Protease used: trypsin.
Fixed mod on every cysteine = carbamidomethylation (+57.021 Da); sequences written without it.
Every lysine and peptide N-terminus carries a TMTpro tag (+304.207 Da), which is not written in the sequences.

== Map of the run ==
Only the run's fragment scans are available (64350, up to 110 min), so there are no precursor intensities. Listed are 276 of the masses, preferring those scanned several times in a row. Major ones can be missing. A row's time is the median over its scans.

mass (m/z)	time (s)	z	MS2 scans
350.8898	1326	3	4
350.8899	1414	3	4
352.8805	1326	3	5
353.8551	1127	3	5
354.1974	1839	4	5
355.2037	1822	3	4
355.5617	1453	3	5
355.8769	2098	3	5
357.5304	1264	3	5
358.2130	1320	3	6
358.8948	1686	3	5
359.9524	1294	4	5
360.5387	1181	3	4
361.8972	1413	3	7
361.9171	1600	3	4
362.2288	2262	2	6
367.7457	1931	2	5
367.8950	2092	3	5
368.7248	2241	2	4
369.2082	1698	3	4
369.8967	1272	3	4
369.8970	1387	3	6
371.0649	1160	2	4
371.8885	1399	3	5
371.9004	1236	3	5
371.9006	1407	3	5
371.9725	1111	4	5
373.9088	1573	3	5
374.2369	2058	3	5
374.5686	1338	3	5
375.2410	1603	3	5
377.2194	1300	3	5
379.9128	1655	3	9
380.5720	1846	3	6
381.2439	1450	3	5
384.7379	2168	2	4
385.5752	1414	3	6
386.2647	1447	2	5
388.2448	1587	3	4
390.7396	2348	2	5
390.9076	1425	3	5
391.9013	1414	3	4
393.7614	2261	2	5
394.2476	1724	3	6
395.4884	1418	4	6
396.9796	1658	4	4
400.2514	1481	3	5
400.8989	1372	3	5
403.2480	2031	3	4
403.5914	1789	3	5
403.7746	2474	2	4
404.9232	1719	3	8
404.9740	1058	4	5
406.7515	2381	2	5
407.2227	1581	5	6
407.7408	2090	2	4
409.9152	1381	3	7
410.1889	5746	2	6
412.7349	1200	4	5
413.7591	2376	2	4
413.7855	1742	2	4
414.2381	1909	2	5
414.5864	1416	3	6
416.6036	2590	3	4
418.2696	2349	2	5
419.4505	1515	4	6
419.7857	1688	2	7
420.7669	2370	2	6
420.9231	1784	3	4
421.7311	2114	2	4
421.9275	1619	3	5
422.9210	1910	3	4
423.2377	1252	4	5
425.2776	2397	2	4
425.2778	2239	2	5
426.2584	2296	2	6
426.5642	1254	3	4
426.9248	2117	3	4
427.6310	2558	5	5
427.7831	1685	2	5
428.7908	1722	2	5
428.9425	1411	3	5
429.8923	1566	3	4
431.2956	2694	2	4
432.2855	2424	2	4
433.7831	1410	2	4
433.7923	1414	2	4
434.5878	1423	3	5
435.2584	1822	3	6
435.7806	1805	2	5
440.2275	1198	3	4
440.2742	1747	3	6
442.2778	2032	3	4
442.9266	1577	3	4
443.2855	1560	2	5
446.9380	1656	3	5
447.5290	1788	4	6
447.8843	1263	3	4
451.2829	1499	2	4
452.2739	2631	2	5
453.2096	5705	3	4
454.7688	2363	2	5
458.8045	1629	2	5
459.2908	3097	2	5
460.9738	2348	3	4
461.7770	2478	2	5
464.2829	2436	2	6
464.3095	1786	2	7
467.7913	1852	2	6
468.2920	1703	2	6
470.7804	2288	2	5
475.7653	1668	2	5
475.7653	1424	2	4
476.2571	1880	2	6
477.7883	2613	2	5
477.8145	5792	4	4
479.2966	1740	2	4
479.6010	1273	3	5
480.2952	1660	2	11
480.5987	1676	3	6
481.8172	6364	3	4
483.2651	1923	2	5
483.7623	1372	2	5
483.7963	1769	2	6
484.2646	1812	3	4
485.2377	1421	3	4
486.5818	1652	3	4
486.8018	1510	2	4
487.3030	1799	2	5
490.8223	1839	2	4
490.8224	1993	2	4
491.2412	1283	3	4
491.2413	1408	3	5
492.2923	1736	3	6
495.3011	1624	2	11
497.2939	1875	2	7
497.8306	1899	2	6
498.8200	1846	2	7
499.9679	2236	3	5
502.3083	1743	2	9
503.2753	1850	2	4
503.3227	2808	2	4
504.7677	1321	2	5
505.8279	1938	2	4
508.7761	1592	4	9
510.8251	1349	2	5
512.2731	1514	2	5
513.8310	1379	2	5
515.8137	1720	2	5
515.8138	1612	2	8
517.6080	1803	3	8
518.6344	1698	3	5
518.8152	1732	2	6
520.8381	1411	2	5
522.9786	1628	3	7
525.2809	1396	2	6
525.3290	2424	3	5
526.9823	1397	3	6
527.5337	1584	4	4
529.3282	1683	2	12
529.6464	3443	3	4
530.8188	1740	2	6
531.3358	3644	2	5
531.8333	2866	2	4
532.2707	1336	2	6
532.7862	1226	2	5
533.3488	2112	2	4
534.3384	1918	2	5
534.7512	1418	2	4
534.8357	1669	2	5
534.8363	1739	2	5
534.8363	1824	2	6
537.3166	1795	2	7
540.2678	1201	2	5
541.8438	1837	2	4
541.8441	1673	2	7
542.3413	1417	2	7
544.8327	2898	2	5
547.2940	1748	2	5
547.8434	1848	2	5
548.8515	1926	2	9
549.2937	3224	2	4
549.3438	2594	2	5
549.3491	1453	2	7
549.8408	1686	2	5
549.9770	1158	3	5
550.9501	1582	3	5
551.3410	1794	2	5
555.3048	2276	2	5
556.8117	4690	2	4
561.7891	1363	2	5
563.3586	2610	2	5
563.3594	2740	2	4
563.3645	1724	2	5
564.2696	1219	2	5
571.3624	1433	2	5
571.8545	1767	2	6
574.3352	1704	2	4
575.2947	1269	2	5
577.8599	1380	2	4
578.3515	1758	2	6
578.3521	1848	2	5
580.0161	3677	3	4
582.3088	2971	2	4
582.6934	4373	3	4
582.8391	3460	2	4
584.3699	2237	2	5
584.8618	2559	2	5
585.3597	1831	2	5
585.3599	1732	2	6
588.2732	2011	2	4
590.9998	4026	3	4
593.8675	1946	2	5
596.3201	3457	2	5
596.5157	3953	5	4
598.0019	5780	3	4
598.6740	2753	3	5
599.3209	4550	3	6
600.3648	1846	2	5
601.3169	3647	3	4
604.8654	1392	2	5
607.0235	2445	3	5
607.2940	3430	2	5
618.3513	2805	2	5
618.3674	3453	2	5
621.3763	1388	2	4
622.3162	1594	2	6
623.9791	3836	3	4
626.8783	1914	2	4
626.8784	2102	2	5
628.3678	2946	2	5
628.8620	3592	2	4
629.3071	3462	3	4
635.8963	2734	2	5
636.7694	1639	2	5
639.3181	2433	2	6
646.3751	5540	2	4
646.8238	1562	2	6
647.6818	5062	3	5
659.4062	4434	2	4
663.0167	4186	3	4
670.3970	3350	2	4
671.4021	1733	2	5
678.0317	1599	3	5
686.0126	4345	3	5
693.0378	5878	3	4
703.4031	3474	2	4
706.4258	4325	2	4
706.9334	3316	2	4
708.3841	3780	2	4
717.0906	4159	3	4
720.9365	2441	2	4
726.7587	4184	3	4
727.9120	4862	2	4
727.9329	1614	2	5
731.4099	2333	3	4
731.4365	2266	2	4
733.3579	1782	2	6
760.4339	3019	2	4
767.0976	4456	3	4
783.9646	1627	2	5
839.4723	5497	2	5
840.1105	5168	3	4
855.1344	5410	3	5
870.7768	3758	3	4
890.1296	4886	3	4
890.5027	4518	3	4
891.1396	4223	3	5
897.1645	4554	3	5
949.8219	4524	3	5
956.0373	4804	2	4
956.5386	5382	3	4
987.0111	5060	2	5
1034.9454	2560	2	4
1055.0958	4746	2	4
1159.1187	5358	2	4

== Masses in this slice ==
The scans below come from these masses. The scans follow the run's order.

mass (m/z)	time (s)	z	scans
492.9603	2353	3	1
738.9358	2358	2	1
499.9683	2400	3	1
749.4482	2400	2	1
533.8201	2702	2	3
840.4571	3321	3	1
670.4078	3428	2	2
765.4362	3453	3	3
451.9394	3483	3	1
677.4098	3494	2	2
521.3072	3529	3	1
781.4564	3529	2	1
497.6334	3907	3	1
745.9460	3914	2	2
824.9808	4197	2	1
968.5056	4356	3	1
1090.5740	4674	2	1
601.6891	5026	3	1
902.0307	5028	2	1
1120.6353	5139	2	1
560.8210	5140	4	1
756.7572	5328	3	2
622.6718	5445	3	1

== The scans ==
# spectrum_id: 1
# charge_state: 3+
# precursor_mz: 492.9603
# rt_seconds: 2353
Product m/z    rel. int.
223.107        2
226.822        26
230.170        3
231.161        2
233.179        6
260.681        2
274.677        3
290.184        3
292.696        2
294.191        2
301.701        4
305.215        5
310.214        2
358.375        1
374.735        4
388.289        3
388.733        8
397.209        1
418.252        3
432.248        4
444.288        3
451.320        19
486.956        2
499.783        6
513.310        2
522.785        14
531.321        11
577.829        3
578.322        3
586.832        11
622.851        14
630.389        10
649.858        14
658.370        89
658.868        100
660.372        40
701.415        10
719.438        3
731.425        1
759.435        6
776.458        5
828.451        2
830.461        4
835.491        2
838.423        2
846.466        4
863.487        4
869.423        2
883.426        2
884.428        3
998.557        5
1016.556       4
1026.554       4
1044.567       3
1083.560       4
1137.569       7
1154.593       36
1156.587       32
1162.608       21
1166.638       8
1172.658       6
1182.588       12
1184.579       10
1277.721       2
Sequence: RSVESYK - 0.99
Explained peaks: b1(2+) at 231.161, b2(2+) at 274.677, tag ion at 305.215, b4(2+) at 388.733, b5(2+) at 432.248, y1 at 451.320, precursor-H2O(3+) at 486.956, b2-NH3 at 531.321, b3-NH3 at 630.389, y3 at 701.415, b4-NH3 at 759.435, b4 at 776.458, y4 at 830.461, a5 at 835.491, b5-NH3 at 846.466, b5 at 863.487, a6 at 998.557, y6 at 1016.556, b6 at 1026.554

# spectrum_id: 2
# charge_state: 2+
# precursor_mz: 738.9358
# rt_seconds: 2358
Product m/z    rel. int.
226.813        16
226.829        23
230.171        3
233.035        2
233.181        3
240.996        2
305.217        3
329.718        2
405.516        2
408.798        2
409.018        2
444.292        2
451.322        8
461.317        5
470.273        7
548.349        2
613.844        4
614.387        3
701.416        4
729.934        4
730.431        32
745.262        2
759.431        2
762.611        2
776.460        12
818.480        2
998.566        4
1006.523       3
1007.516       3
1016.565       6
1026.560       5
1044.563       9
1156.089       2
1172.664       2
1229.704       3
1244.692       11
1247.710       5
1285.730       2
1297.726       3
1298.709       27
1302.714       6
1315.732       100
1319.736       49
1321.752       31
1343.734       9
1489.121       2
The same neutral mass as scan 1, in a different charge state and at about the same time. Recurring here: scan 1's b4, b6, y1, y3 and y6.
Sequence: RSVESYK - 0.98
Explained peaks: tag ion at 305.217, y1 at 451.322, b1 at 461.317, b2 at 548.349, y2 at 614.387, y3 at 701.416, precursor-H2O(2+) at 729.934, precursor-NH3(2+) at 730.431, b4-NH3 at 759.431, b4 at 776.460, y6-H2O at 998.566, y6 at 1016.565, b6 at 1026.560

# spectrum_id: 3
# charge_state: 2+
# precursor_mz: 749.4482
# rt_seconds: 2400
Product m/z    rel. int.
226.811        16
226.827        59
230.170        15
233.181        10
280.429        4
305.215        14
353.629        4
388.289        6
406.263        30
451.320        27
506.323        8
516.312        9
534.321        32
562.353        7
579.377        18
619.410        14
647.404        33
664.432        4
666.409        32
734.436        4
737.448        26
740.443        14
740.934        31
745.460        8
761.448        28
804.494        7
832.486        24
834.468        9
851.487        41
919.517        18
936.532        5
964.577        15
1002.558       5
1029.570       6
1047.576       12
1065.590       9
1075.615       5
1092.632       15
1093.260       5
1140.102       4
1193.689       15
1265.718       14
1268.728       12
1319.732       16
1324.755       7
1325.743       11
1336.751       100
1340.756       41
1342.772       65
Sequence: TQINASQK - 0.99
Explained peaks: tag ion at 305.215, b1 at 406.263, y1 at 451.320, a2 at 506.323, b2-H2O at 516.312, b2 at 534.321, y2-NH3 at 562.353, y2 at 579.377, a3 at 619.410, b3 at 647.404, y3 at 666.409, y4 at 737.448, precursor-H2O(2+) at 740.443, precursor-NH3(2+) at 740.934, b4 at 761.448, a5 at 804.494, b5 at 832.486, y5-NH3 at 834.468, y5 at 851.487, b6 at 919.517, y6 at 964.577, b7-H2O at 1029.570, b7 at 1047.576, y7-NH3 at 1075.615, y7 at 1092.632

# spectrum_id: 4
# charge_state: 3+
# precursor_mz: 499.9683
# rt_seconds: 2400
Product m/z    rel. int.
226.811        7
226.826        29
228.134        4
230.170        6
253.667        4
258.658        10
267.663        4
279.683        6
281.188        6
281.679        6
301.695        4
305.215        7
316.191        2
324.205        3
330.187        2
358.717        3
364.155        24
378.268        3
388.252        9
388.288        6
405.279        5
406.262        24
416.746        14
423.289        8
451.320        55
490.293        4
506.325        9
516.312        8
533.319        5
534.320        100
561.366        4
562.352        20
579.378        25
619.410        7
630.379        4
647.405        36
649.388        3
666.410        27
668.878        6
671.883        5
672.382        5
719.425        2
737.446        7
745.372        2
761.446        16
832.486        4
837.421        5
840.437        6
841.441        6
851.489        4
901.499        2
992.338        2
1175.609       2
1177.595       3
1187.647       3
Same neutral mass as scan 3, in a different charge state and at about the same time. The peaks in common include scan 3's b3, b4, b5, y1, y2, y3, y4 and y5.
Sequence: TQINASQK - 0.99
Explained peaks: internal-IN at 228.134, y2-NH3(2+) at 281.679, tag ion at 305.215, a1 at 378.268, b1 at 406.262, y1 at 451.320, a2 at 506.325, b2-H2O at 516.312, b2 at 534.320, y2-H2O at 561.366, y2-NH3 at 562.352, y2 at 579.378, a3 at 619.410, b3-NH3 at 630.379, b3 at 647.405, y3-NH3 at 649.388, y3 at 666.410, y4 at 737.446, b4 at 761.446, b5 at 832.486, y5 at 851.489, b6-H2O at 901.499

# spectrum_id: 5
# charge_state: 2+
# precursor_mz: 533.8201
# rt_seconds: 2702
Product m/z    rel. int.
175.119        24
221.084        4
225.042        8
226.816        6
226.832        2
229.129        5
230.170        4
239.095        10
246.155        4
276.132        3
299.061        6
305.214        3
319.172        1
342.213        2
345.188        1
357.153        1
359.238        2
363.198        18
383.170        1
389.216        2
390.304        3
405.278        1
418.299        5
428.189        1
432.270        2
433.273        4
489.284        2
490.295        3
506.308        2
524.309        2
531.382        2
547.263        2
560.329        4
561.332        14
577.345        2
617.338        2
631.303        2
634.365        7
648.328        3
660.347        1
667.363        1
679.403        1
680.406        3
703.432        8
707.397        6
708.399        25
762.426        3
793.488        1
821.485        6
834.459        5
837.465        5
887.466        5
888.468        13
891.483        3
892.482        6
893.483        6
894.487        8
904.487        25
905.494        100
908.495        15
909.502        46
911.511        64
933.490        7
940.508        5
Sequence: QGAFIAR - 0.99
Explained peaks: y1 at 175.119, y2-NH3 at 229.129, y2 at 246.155, tag ion at 305.214, y3-NH3 at 342.213, y3 at 359.238, a1 at 405.278, b1 at 433.273, y4-NH3 at 489.284, b2 at 490.295, y4 at 506.308, b3 at 561.332, y5 at 577.345, y6-NH3 at 617.338, y6 at 634.365, a4 at 680.406, b4 at 708.399, a5 at 793.488, b5 at 821.485

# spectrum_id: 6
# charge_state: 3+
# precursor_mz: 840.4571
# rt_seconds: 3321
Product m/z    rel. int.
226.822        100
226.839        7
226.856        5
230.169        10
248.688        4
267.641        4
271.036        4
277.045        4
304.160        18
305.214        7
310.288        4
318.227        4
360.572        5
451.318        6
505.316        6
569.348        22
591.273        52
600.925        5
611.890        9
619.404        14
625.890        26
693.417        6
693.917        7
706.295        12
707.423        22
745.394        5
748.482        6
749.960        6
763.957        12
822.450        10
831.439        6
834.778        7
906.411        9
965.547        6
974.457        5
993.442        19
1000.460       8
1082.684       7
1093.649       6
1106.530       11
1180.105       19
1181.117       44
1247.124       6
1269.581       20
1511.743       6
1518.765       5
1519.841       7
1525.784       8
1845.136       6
Sequence: TGKNQIYISTVDGTEER - 0.99
Explained peaks: y2 at 304.160, tag ion at 305.214, b4(2+) at 505.316, b5(2+) at 569.348, y5 at 591.273, b6(2+) at 625.890, y6 at 706.295, b7(2+) at 707.423, b8(2+) at 763.957, precursor-NH3(3+) at 834.778, y8 at 906.411, y9 at 993.442, y10 at 1106.530, y11 at 1269.581

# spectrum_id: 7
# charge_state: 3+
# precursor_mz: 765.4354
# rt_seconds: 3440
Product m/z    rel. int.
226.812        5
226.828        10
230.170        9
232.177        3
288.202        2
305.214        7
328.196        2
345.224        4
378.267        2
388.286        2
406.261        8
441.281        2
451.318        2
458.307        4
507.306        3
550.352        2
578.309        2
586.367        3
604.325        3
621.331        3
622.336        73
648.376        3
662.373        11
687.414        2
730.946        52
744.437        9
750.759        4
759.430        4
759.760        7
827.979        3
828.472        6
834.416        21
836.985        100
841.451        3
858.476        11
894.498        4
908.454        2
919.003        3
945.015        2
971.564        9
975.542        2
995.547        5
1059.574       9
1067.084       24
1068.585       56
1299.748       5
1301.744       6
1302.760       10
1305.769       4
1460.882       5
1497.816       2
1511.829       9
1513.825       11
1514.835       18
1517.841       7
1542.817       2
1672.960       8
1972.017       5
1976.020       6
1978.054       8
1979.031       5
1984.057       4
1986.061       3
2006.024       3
Sequence: TTDPDGKINGTQLGLR - 0.99
Explained peaks: y2 at 288.202, tag ion at 305.214, y3-NH3 at 328.196, y3 at 345.224, a1 at 378.267, b1 at 406.261, y4-NH3 at 441.281, y4 at 458.307, b2 at 507.306, y5 at 586.367, b3-H2O at 604.325, b3 at 622.336, b7(2+) at 662.373, y6 at 687.414, y11(2+) at 730.946, y7 at 744.437, precursor-H2O(3+) at 759.430, precursor-NH3(3+) at 759.760, y13-H2O(2+) at 827.979, y13-NH3(2+) at 828.472, b5 at 834.416, y13(2+) at 836.985, y8-NH3 at 841.451, y8 at 858.476, y14(2+) at 894.498, b12(2+) at 919.003, y15(2+) at 945.015, y9 at 971.564, b13(2+) at 975.542, b14-NH3(2+) at 995.547, y11 at 1460.882, y13 at 1672.960

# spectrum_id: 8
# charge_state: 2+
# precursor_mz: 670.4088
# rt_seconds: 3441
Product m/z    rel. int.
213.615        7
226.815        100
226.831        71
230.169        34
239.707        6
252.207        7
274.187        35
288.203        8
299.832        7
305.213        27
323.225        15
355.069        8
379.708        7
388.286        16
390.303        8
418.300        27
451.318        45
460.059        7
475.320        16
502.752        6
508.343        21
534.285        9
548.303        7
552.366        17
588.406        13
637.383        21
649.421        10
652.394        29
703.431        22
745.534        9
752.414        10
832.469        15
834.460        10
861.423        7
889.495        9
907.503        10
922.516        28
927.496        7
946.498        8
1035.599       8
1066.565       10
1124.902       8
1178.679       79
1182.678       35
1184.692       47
Sequence: LGLDEGK - 0.99
Explained peaks: tag ion at 305.213, a1 at 390.303, b1 at 418.300, y1 at 451.318, b2 at 475.320, y2 at 508.343, b3 at 588.406, y3 at 637.383, b4 at 703.431, y4 at 752.414, b5 at 832.469, b6 at 889.495, y6 at 922.516

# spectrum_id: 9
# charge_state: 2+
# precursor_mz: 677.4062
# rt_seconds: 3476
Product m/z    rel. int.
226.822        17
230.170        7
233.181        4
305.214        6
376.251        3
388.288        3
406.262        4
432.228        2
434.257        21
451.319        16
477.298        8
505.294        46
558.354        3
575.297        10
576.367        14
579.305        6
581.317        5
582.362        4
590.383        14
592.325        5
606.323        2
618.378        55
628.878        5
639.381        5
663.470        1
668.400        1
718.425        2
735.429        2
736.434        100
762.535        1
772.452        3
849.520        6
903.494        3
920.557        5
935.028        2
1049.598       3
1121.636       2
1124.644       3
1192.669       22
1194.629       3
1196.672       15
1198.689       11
Sequence: EAIPGMK - 0.99
Explained peaks: tag ion at 305.214, a1 at 406.262, b1 at 434.257, y1 at 451.319, a2 at 477.298, b2 at 505.294, y2 at 582.362, a3 at 590.383, b3 at 618.378, y3 at 639.381, precursor-H2O(2+) at 668.400, y4-H2O at 718.425, y4 at 736.434, b5 at 772.452, y5 at 849.520, b6 at 903.494, y6 at 920.557

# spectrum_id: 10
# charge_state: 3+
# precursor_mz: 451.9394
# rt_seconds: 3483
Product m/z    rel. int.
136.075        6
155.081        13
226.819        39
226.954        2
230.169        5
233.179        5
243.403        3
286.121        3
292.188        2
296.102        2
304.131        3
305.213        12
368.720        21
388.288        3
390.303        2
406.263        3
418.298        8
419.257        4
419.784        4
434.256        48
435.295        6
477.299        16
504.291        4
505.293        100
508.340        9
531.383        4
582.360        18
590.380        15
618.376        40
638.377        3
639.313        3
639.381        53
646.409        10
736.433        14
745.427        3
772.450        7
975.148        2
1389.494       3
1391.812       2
Same neutral mass as scan 9, in a different charge state and at about the same time. Recurring here: that scan's b1, b2, b3, b5, y2, y3 and y4.
Sequence: EAIPGMK - 0.98
Explained peaks: internal-PG at 155.081, internal-PGM at 286.121, tag ion at 305.213, y4(2+) at 368.720, a1 at 406.263, b1 at 434.256, a2 at 477.299, b2 at 505.293, y2 at 582.360, a3 at 590.380, b3 at 618.376, y3 at 639.381, y4 at 736.433, b5 at 772.450

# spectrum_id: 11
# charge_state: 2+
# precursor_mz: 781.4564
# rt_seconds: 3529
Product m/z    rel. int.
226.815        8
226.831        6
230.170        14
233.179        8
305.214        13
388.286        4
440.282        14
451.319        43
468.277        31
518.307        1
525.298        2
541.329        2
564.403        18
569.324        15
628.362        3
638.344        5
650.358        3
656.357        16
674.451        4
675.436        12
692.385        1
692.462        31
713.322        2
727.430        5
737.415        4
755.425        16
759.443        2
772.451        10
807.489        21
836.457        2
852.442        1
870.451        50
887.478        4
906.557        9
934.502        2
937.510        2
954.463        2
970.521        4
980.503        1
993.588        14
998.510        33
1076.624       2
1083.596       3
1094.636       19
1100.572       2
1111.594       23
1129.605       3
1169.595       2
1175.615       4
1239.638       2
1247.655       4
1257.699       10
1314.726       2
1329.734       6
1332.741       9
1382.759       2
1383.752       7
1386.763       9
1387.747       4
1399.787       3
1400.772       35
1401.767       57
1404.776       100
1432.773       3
Sequence: YTSVDQLK - 0.99
Explained peaks: tag ion at 305.214, a1 at 440.282, y1 at 451.319, b1 at 468.277, a2 at 541.329, y2 at 564.403, b2 at 569.324, a3 at 628.362, b3-H2O at 638.344, b3 at 656.357, y3-H2O at 674.451, y3-NH3 at 675.436, y3 at 692.462, a4 at 727.430, b4-H2O at 737.415, b4 at 755.425, precursor-H2O(2+) at 772.451, y4 at 807.489, b5-H2O at 852.442, b5 at 870.451, y5 at 906.557, a6 at 970.521, b6-H2O at 980.503, y6 at 993.588, b6 at 998.510, y7-H2O at 1076.624, a7 at 1083.596, y7 at 1094.636, b7 at 1111.594

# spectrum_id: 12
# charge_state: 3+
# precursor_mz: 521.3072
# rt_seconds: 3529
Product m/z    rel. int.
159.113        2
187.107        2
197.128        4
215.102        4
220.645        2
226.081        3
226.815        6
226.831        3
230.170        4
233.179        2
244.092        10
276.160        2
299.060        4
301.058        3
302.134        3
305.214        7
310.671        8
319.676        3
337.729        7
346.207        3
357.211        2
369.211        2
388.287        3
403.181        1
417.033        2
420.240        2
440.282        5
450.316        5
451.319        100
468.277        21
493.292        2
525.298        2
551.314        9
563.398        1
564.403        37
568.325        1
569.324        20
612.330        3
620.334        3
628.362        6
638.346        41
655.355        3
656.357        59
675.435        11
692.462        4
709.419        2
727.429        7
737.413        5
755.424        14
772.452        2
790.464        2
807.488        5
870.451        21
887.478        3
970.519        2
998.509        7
Same neutral mass as scan 11, in a different charge state and at about the same time. Shared peaks include that scan's b3, b4, b5, b6, y1, y2, y3 and y4.
Sequence: YTSVDQLK - 0.99
Explained peaks: internal-SV-CO at 159.113, internal-SV at 187.107, internal-VD at 215.102, internal-DQ at 244.092, internal-SVD at 302.134, tag ion at 305.214, internal-TSVD at 403.181, a1 at 440.282, y1 at 451.319, b1 at 468.277, b2-H2O at 551.314, y2 at 564.403, b2 at 569.324, a3 at 628.362, b3-H2O at 638.346, b3 at 656.357, y3-NH3 at 675.435, y3 at 692.462, a4 at 727.429, b4-H2O at 737.413, b4 at 755.424, y4-NH3 at 790.464, y4 at 807.488, b5 at 870.451, a6 at 970.519, b6 at 998.509

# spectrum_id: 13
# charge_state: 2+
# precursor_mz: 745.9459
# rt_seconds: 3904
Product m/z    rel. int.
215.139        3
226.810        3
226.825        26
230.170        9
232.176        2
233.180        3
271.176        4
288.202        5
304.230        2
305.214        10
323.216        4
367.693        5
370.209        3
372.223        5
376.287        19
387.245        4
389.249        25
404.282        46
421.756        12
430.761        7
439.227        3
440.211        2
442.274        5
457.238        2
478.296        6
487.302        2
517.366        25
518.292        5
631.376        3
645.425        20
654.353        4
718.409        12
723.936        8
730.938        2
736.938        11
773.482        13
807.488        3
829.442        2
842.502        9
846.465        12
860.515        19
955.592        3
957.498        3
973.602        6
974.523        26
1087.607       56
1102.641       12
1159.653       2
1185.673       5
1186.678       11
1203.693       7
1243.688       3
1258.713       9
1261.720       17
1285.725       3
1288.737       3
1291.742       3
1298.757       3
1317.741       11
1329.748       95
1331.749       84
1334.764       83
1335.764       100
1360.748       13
Sequence: VIQQSIETIR - 0.99
Explained peaks: y2-NH3 at 271.176, y2 at 288.202, tag ion at 305.214, internal-IQQ at 370.209, y3-NH3 at 372.223, a1 at 376.287, y3 at 389.249, b1 at 404.282, internal-IQQS at 457.238, b2 at 517.366, y4 at 518.292, y5 at 631.376, b3 at 645.425, y6 at 718.409, precursor-H2O(2+) at 736.938, b4 at 773.482, y7-NH3 at 829.442, b5-H2O at 842.502, y7 at 846.465, b5 at 860.515, b6-H2O at 955.592, y8-NH3 at 957.498, b6 at 973.602, y8 at 974.523, y9 at 1087.607, b7 at 1102.641, b8-H2O at 1185.673, b8 at 1203.693, b9-H2O at 1298.757

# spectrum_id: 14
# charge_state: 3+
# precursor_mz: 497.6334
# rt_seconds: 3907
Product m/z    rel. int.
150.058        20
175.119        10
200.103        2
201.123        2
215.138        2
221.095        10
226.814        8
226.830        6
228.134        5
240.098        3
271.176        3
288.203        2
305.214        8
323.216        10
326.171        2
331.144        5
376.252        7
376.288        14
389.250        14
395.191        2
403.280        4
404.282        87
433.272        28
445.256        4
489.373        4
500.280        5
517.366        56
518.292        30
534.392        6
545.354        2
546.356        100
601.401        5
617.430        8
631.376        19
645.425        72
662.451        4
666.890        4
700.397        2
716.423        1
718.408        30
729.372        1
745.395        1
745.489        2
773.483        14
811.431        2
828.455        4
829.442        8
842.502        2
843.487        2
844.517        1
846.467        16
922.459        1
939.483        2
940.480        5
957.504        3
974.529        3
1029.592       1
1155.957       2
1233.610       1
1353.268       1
Same neutral mass as scan 13, in a different charge state and at about the same time. The peaks in common include scan 13's b4, y2, y3, y4, y5, y6, y7 and y8.
Sequence: VIQQSIETIR - 0.99
Explained peaks: y1 at 175.119, internal-SI at 201.123, internal-TI at 215.138, y2-NH3 at 271.176, y2 at 288.203, tag ion at 305.214, a1 at 376.288, y3 at 389.250, b1 at 404.282, a2 at 489.373, y4-H2O at 500.280, b2 at 517.366, y4 at 518.292, a3 at 617.430, y5 at 631.376, b3 at 645.425, y6-H2O at 700.397, y6 at 718.408, a4 at 745.489, b4 at 773.483, y7-H2O at 828.455, y7-NH3 at 829.442, b5-H2O at 842.502, b5-NH3 at 843.487, y7 at 846.467, y8-NH3 at 957.504, y8 at 974.529

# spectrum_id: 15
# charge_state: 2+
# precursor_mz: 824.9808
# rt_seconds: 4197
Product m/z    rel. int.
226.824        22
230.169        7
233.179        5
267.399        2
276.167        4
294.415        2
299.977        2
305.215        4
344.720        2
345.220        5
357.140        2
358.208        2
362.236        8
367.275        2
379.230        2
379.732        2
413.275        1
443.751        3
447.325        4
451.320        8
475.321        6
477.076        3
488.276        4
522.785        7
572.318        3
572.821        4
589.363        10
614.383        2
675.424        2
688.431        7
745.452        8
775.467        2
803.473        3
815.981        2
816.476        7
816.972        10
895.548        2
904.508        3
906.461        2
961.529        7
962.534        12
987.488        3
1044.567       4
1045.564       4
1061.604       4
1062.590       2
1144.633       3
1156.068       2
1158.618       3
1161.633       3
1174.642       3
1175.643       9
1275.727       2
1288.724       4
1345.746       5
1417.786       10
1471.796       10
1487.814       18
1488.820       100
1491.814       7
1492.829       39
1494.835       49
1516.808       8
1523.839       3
Sequence: GLNVSEASVLVTR - 0.99
Explained peaks: y2 at 276.167, tag ion at 305.215, y3-NH3 at 358.208, b1 at 362.236, a2 at 447.325, b2 at 475.321, b3 at 589.363, b4 at 688.431, y7 at 745.452, b5 at 775.467, precursor-H2O(2+) at 815.981, precursor-NH3(2+) at 816.476, precursor-NH3(2+) 13C at 816.972, b6 at 904.508, y9 at 961.529, b8-H2O at 1044.567, b8-H2O 13C at 1045.564, b9 at 1161.633, y11 at 1174.642

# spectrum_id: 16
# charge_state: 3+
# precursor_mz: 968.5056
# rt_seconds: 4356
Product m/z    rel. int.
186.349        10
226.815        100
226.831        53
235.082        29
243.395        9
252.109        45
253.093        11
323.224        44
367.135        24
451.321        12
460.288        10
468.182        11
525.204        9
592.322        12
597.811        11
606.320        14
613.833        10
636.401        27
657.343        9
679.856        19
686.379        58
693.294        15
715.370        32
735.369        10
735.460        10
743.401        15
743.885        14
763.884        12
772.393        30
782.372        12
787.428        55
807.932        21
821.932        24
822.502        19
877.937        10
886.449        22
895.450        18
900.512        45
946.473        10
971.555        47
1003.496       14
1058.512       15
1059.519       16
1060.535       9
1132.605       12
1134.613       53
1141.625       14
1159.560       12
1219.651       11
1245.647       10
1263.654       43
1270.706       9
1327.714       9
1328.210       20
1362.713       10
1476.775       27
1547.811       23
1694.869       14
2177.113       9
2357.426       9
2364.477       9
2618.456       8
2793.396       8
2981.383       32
Sequence: SMSDGIYTPLGEQGNNLSVGQK - 0.90
Explained peaks: y1 at 451.321, y3 at 636.401, y4 at 735.460, b5 at 782.372, y5 at 822.502, b6 at 895.450, b7 at 1058.512, b7 13C at 1059.519, b8 at 1159.560

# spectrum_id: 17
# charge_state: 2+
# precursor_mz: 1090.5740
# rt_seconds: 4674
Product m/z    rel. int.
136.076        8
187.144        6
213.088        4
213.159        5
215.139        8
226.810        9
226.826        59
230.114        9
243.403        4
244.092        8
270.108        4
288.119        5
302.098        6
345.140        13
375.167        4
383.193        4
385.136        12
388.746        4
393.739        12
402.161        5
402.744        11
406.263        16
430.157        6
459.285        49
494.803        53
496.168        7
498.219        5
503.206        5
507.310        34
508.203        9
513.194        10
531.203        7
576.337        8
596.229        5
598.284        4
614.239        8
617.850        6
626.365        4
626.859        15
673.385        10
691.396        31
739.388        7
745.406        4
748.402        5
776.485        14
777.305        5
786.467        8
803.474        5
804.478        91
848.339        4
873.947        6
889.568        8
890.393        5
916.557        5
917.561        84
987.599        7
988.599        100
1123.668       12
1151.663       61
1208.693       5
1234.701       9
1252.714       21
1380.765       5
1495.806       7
Sequence: not identified

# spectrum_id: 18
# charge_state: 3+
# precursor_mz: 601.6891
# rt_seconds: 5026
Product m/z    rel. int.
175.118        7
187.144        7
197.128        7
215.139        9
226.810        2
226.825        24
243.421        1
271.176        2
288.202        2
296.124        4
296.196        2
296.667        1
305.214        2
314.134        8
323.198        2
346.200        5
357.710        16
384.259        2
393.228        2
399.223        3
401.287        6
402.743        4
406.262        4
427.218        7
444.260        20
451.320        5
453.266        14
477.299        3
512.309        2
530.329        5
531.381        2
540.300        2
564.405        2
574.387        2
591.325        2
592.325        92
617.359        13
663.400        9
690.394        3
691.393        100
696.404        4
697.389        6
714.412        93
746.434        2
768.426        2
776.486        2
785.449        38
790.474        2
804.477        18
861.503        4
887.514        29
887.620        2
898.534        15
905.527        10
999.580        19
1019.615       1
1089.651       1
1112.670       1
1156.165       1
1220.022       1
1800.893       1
Sequence: TADVITLAPSEILR - 0.99
Explained peaks: y1 at 175.118, internal-IT-CO at 187.144, internal-IT-H2O at 197.128, internal-IT at 215.139, y2-NH3 at 271.176, y2 at 288.202, internal-PSE-H2O at 296.124, tag ion at 305.214, internal-PSE at 314.134, y6(2+) at 357.710, y3-NH3 at 384.259, y7(2+) at 393.228, internal-ADVI at 399.223, y3 at 401.287, b1 at 406.262, internal-PSEI at 427.218, b2 at 477.299, y4 at 530.329, internal-PSEIL at 540.300, b3 at 592.325, y5 at 617.359, a4 at 663.400, y13-H2O(2+) at 690.394, b4 at 691.393, y6-H2O at 696.404, y6-NH3 at 697.389, y6 at 714.412, y7-NH3 at 768.426, a5 at 776.486, y7 at 785.449, b5 at 804.477, b6-H2O at 887.514, y8 at 898.534, b6 at 905.527, y9 at 999.580, b8 at 1089.651, y10 at 1112.670

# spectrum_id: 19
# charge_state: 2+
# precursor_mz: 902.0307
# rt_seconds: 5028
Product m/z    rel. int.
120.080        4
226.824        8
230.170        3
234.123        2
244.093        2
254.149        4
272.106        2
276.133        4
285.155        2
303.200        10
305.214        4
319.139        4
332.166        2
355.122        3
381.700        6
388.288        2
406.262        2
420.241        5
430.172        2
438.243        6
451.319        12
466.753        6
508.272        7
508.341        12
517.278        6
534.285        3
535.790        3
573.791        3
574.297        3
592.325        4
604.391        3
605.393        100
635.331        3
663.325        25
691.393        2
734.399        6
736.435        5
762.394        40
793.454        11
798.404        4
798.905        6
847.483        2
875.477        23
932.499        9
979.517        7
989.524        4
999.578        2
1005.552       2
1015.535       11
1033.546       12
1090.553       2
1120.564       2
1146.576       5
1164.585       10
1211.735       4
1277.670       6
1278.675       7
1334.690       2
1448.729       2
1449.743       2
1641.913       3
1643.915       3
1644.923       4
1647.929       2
Same neutral mass as scan 18, in a different charge state and at about the same time. Recurring here: that scan's b1, b3, b4 and y9.
Sequence: TADVITLAPSEILR - 0.90
Explained peaks: tag ion at 305.214, b1 at 406.262, b3 at 592.325, b4 at 691.393, y9 at 999.578, y11 at 1211.735
Likely also present: DNEVLGTMIGNFQGEGMPGK, 3+, precursor 901.46. Ions: y1 at 451.319, y2 at 508.341, b2 at 534.285, y3 at 605.393, b3 at 663.325, y4 at 736.435, b4 at 762.394, y5 at 793.454, b5 at 875.477, b6 at 932.499, y7 at 979.517, b7 at 1033.546, b8 at 1164.585, b9 at 1277.670, b10 at 1334.690, b11 at 1448.729

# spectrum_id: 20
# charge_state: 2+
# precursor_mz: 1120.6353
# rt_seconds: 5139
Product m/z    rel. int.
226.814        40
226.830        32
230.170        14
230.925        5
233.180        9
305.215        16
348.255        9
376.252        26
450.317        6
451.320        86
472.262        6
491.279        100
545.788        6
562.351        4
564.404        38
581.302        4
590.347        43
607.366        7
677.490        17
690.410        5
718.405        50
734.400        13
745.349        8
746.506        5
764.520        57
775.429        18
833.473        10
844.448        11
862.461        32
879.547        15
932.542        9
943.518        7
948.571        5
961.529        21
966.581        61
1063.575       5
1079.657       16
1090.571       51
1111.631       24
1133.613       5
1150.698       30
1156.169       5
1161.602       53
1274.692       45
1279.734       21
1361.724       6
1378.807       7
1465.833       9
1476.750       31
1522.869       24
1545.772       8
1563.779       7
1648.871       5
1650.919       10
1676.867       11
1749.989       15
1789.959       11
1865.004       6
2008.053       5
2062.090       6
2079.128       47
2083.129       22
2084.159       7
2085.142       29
Sequence: ADVQGSVEAISDSLLK - 0.99
Explained peaks: tag ion at 305.215, a1 at 348.255, b1 at 376.252, y1 at 451.320, b2 at 491.279, a3 at 562.351, y2 at 564.404, b3 at 590.347, y3 at 677.490, a4 at 690.410, b4 at 718.405, y4-H2O at 746.506, y4 at 764.520, b5 at 775.429, b6-H2O at 844.448, b6 at 862.461, y5 at 879.547, b7-H2O at 943.518, y6-H2O at 948.571, b7 at 961.529, y6 at 966.581, y7 at 1079.657, b8 at 1090.571, precursor-H2O(2+) at 1111.631, a9 at 1133.613, y8 at 1150.698, b9 at 1161.602, b10 at 1274.692, y9 at 1279.734, b11 at 1361.724, y10 at 1378.807, y11 at 1465.833, b12 at 1476.750, y12 at 1522.869, b13-H2O at 1545.772, b13 at 1563.779, a14 at 1648.871, y13 at 1650.919, b14 at 1676.867, y14 at 1749.989, b15 at 1789.959, y15 at 1865.004

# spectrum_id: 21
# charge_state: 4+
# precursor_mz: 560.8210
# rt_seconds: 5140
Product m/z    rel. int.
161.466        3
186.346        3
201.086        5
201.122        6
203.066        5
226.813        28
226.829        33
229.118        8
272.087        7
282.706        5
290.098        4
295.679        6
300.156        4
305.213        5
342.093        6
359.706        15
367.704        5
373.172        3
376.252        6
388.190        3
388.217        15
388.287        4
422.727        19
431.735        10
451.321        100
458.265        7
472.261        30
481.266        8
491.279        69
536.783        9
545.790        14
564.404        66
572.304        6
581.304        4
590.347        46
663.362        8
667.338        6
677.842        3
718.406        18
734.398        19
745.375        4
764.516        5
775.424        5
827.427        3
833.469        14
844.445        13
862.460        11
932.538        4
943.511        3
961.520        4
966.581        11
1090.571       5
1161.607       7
The same neutral mass as scan 20, in a different charge state and at about the same time. Recurring here: scan 20's b6, b7, b8, b9, y1, y2, y4 and y6.
Sequence: ADVQGSVEAISDSLLK - 0.99
Explained peaks: internal-EA at 201.086, internal-IS at 201.122, internal-SD at 203.066, internal-VE at 229.118, internal-SDS-H2O at 272.087, y2(2+) at 282.706, internal-SDS at 290.098, internal-VEA at 300.156, tag ion at 305.213, internal-GSVE at 373.172, b1 at 376.252, y1 at 451.321, b2 at 491.279, y2 at 564.404, b3 at 590.347, b4 at 718.406, y4 at 764.516, b5 at 775.424, b6-H2O at 844.445, b6 at 862.460, b7-H2O at 943.511, b7 at 961.520, y6 at 966.581, b8 at 1090.571, b9 at 1161.607

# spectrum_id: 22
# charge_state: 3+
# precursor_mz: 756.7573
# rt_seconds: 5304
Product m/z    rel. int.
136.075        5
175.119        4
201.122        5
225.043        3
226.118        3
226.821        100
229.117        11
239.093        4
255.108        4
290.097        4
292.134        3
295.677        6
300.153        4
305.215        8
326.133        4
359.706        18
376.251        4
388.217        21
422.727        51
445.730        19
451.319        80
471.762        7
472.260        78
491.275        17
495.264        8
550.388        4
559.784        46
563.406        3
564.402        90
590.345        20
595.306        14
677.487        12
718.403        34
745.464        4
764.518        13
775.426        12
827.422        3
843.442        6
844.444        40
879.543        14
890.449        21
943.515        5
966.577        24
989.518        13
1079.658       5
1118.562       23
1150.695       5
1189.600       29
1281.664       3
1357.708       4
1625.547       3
Compared with scan 20, the neutral mass is about 27.99 Da heavier. Shared peaks include that scan's y1, y2, y3, y4, y5, y6, y7 and y8. Shifted by that mass: scan 20's b6 to 890.449, b7 to 989.518, b8 to 1118.562, b9 to 1189.600.
Sequence: ADVQGS[Formyl]VEAISDSLLK - 0.90
Explained peaks: internal-IS at 201.122, internal-VE at 229.117, internal-SDS at 290.097, internal-VEA at 300.153, tag ion at 305.215, b1 at 376.251, y1 at 451.319, b2 at 491.275, y2 at 564.402, b3 at 590.345, y3 at 677.487, b4 at 718.403, y4 at 764.518, b5 at 775.426, y5 at 879.543, b6 at 890.449, y6 at 966.577, b7 at 989.518, y7 at 1079.658, b8 at 1118.562, y8 at 1150.695, b9 at 1189.600

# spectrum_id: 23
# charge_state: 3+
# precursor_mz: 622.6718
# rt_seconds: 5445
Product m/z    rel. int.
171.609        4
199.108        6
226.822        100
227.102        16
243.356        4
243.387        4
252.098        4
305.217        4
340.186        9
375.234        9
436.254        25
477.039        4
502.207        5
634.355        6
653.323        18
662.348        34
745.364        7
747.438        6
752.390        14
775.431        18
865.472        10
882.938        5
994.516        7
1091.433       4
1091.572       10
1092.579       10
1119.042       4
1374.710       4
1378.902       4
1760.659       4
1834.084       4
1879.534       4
Sequence: MPELPELVYDSLR - 0.50 / MPEIPELVYDSLR - 0.50
Mass alone cannot separate the I and L versions.
Explained peaks (top candidate): internal-PE-CO at 199.108, internal-PE at 227.102, internal-PEL at 340.186, y3 at 375.234, b1 at 436.254, a3 at 634.355, y5 at 653.323, b3 at 662.348, a4 at 747.438, y6 at 752.390, b4 at 775.431, y7 at 865.472, y8 at 994.516, y9 at 1091.572, y9 13C at 1092.579

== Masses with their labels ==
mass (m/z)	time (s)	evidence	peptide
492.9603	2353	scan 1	RSVESYK
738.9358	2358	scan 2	RSVESYK
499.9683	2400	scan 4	TQINASQK
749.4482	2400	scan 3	TQINASQK
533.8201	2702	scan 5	QGAFIAR
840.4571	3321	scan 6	TGKNQIYISTVDGTEER
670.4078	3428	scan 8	LGLDEGK
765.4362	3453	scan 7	TTDPDGKINGTQLGLR
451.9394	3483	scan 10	EAIPGMK
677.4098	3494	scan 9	EAIPGMK
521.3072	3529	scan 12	YTSVDQLK
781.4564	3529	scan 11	YTSVDQLK
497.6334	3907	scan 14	VIQQSIETIR
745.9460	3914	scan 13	VIQQSIETIR
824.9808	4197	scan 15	GLNVSEASVLVTR
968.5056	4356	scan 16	SMSDGIYTPLGEQGNNLSVGQK
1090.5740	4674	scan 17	unassigned
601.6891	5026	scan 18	TADVITLAPSEILR
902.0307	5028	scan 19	TADVITLAPSEILR
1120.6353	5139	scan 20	ADVQGSVEAISDSLLK
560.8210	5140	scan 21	ADVQGSVEAISDSLLK
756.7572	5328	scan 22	ADVQGS[Formyl]VEAISDSLLK
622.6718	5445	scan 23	MPELPELVYDSLR (I or L uncertain)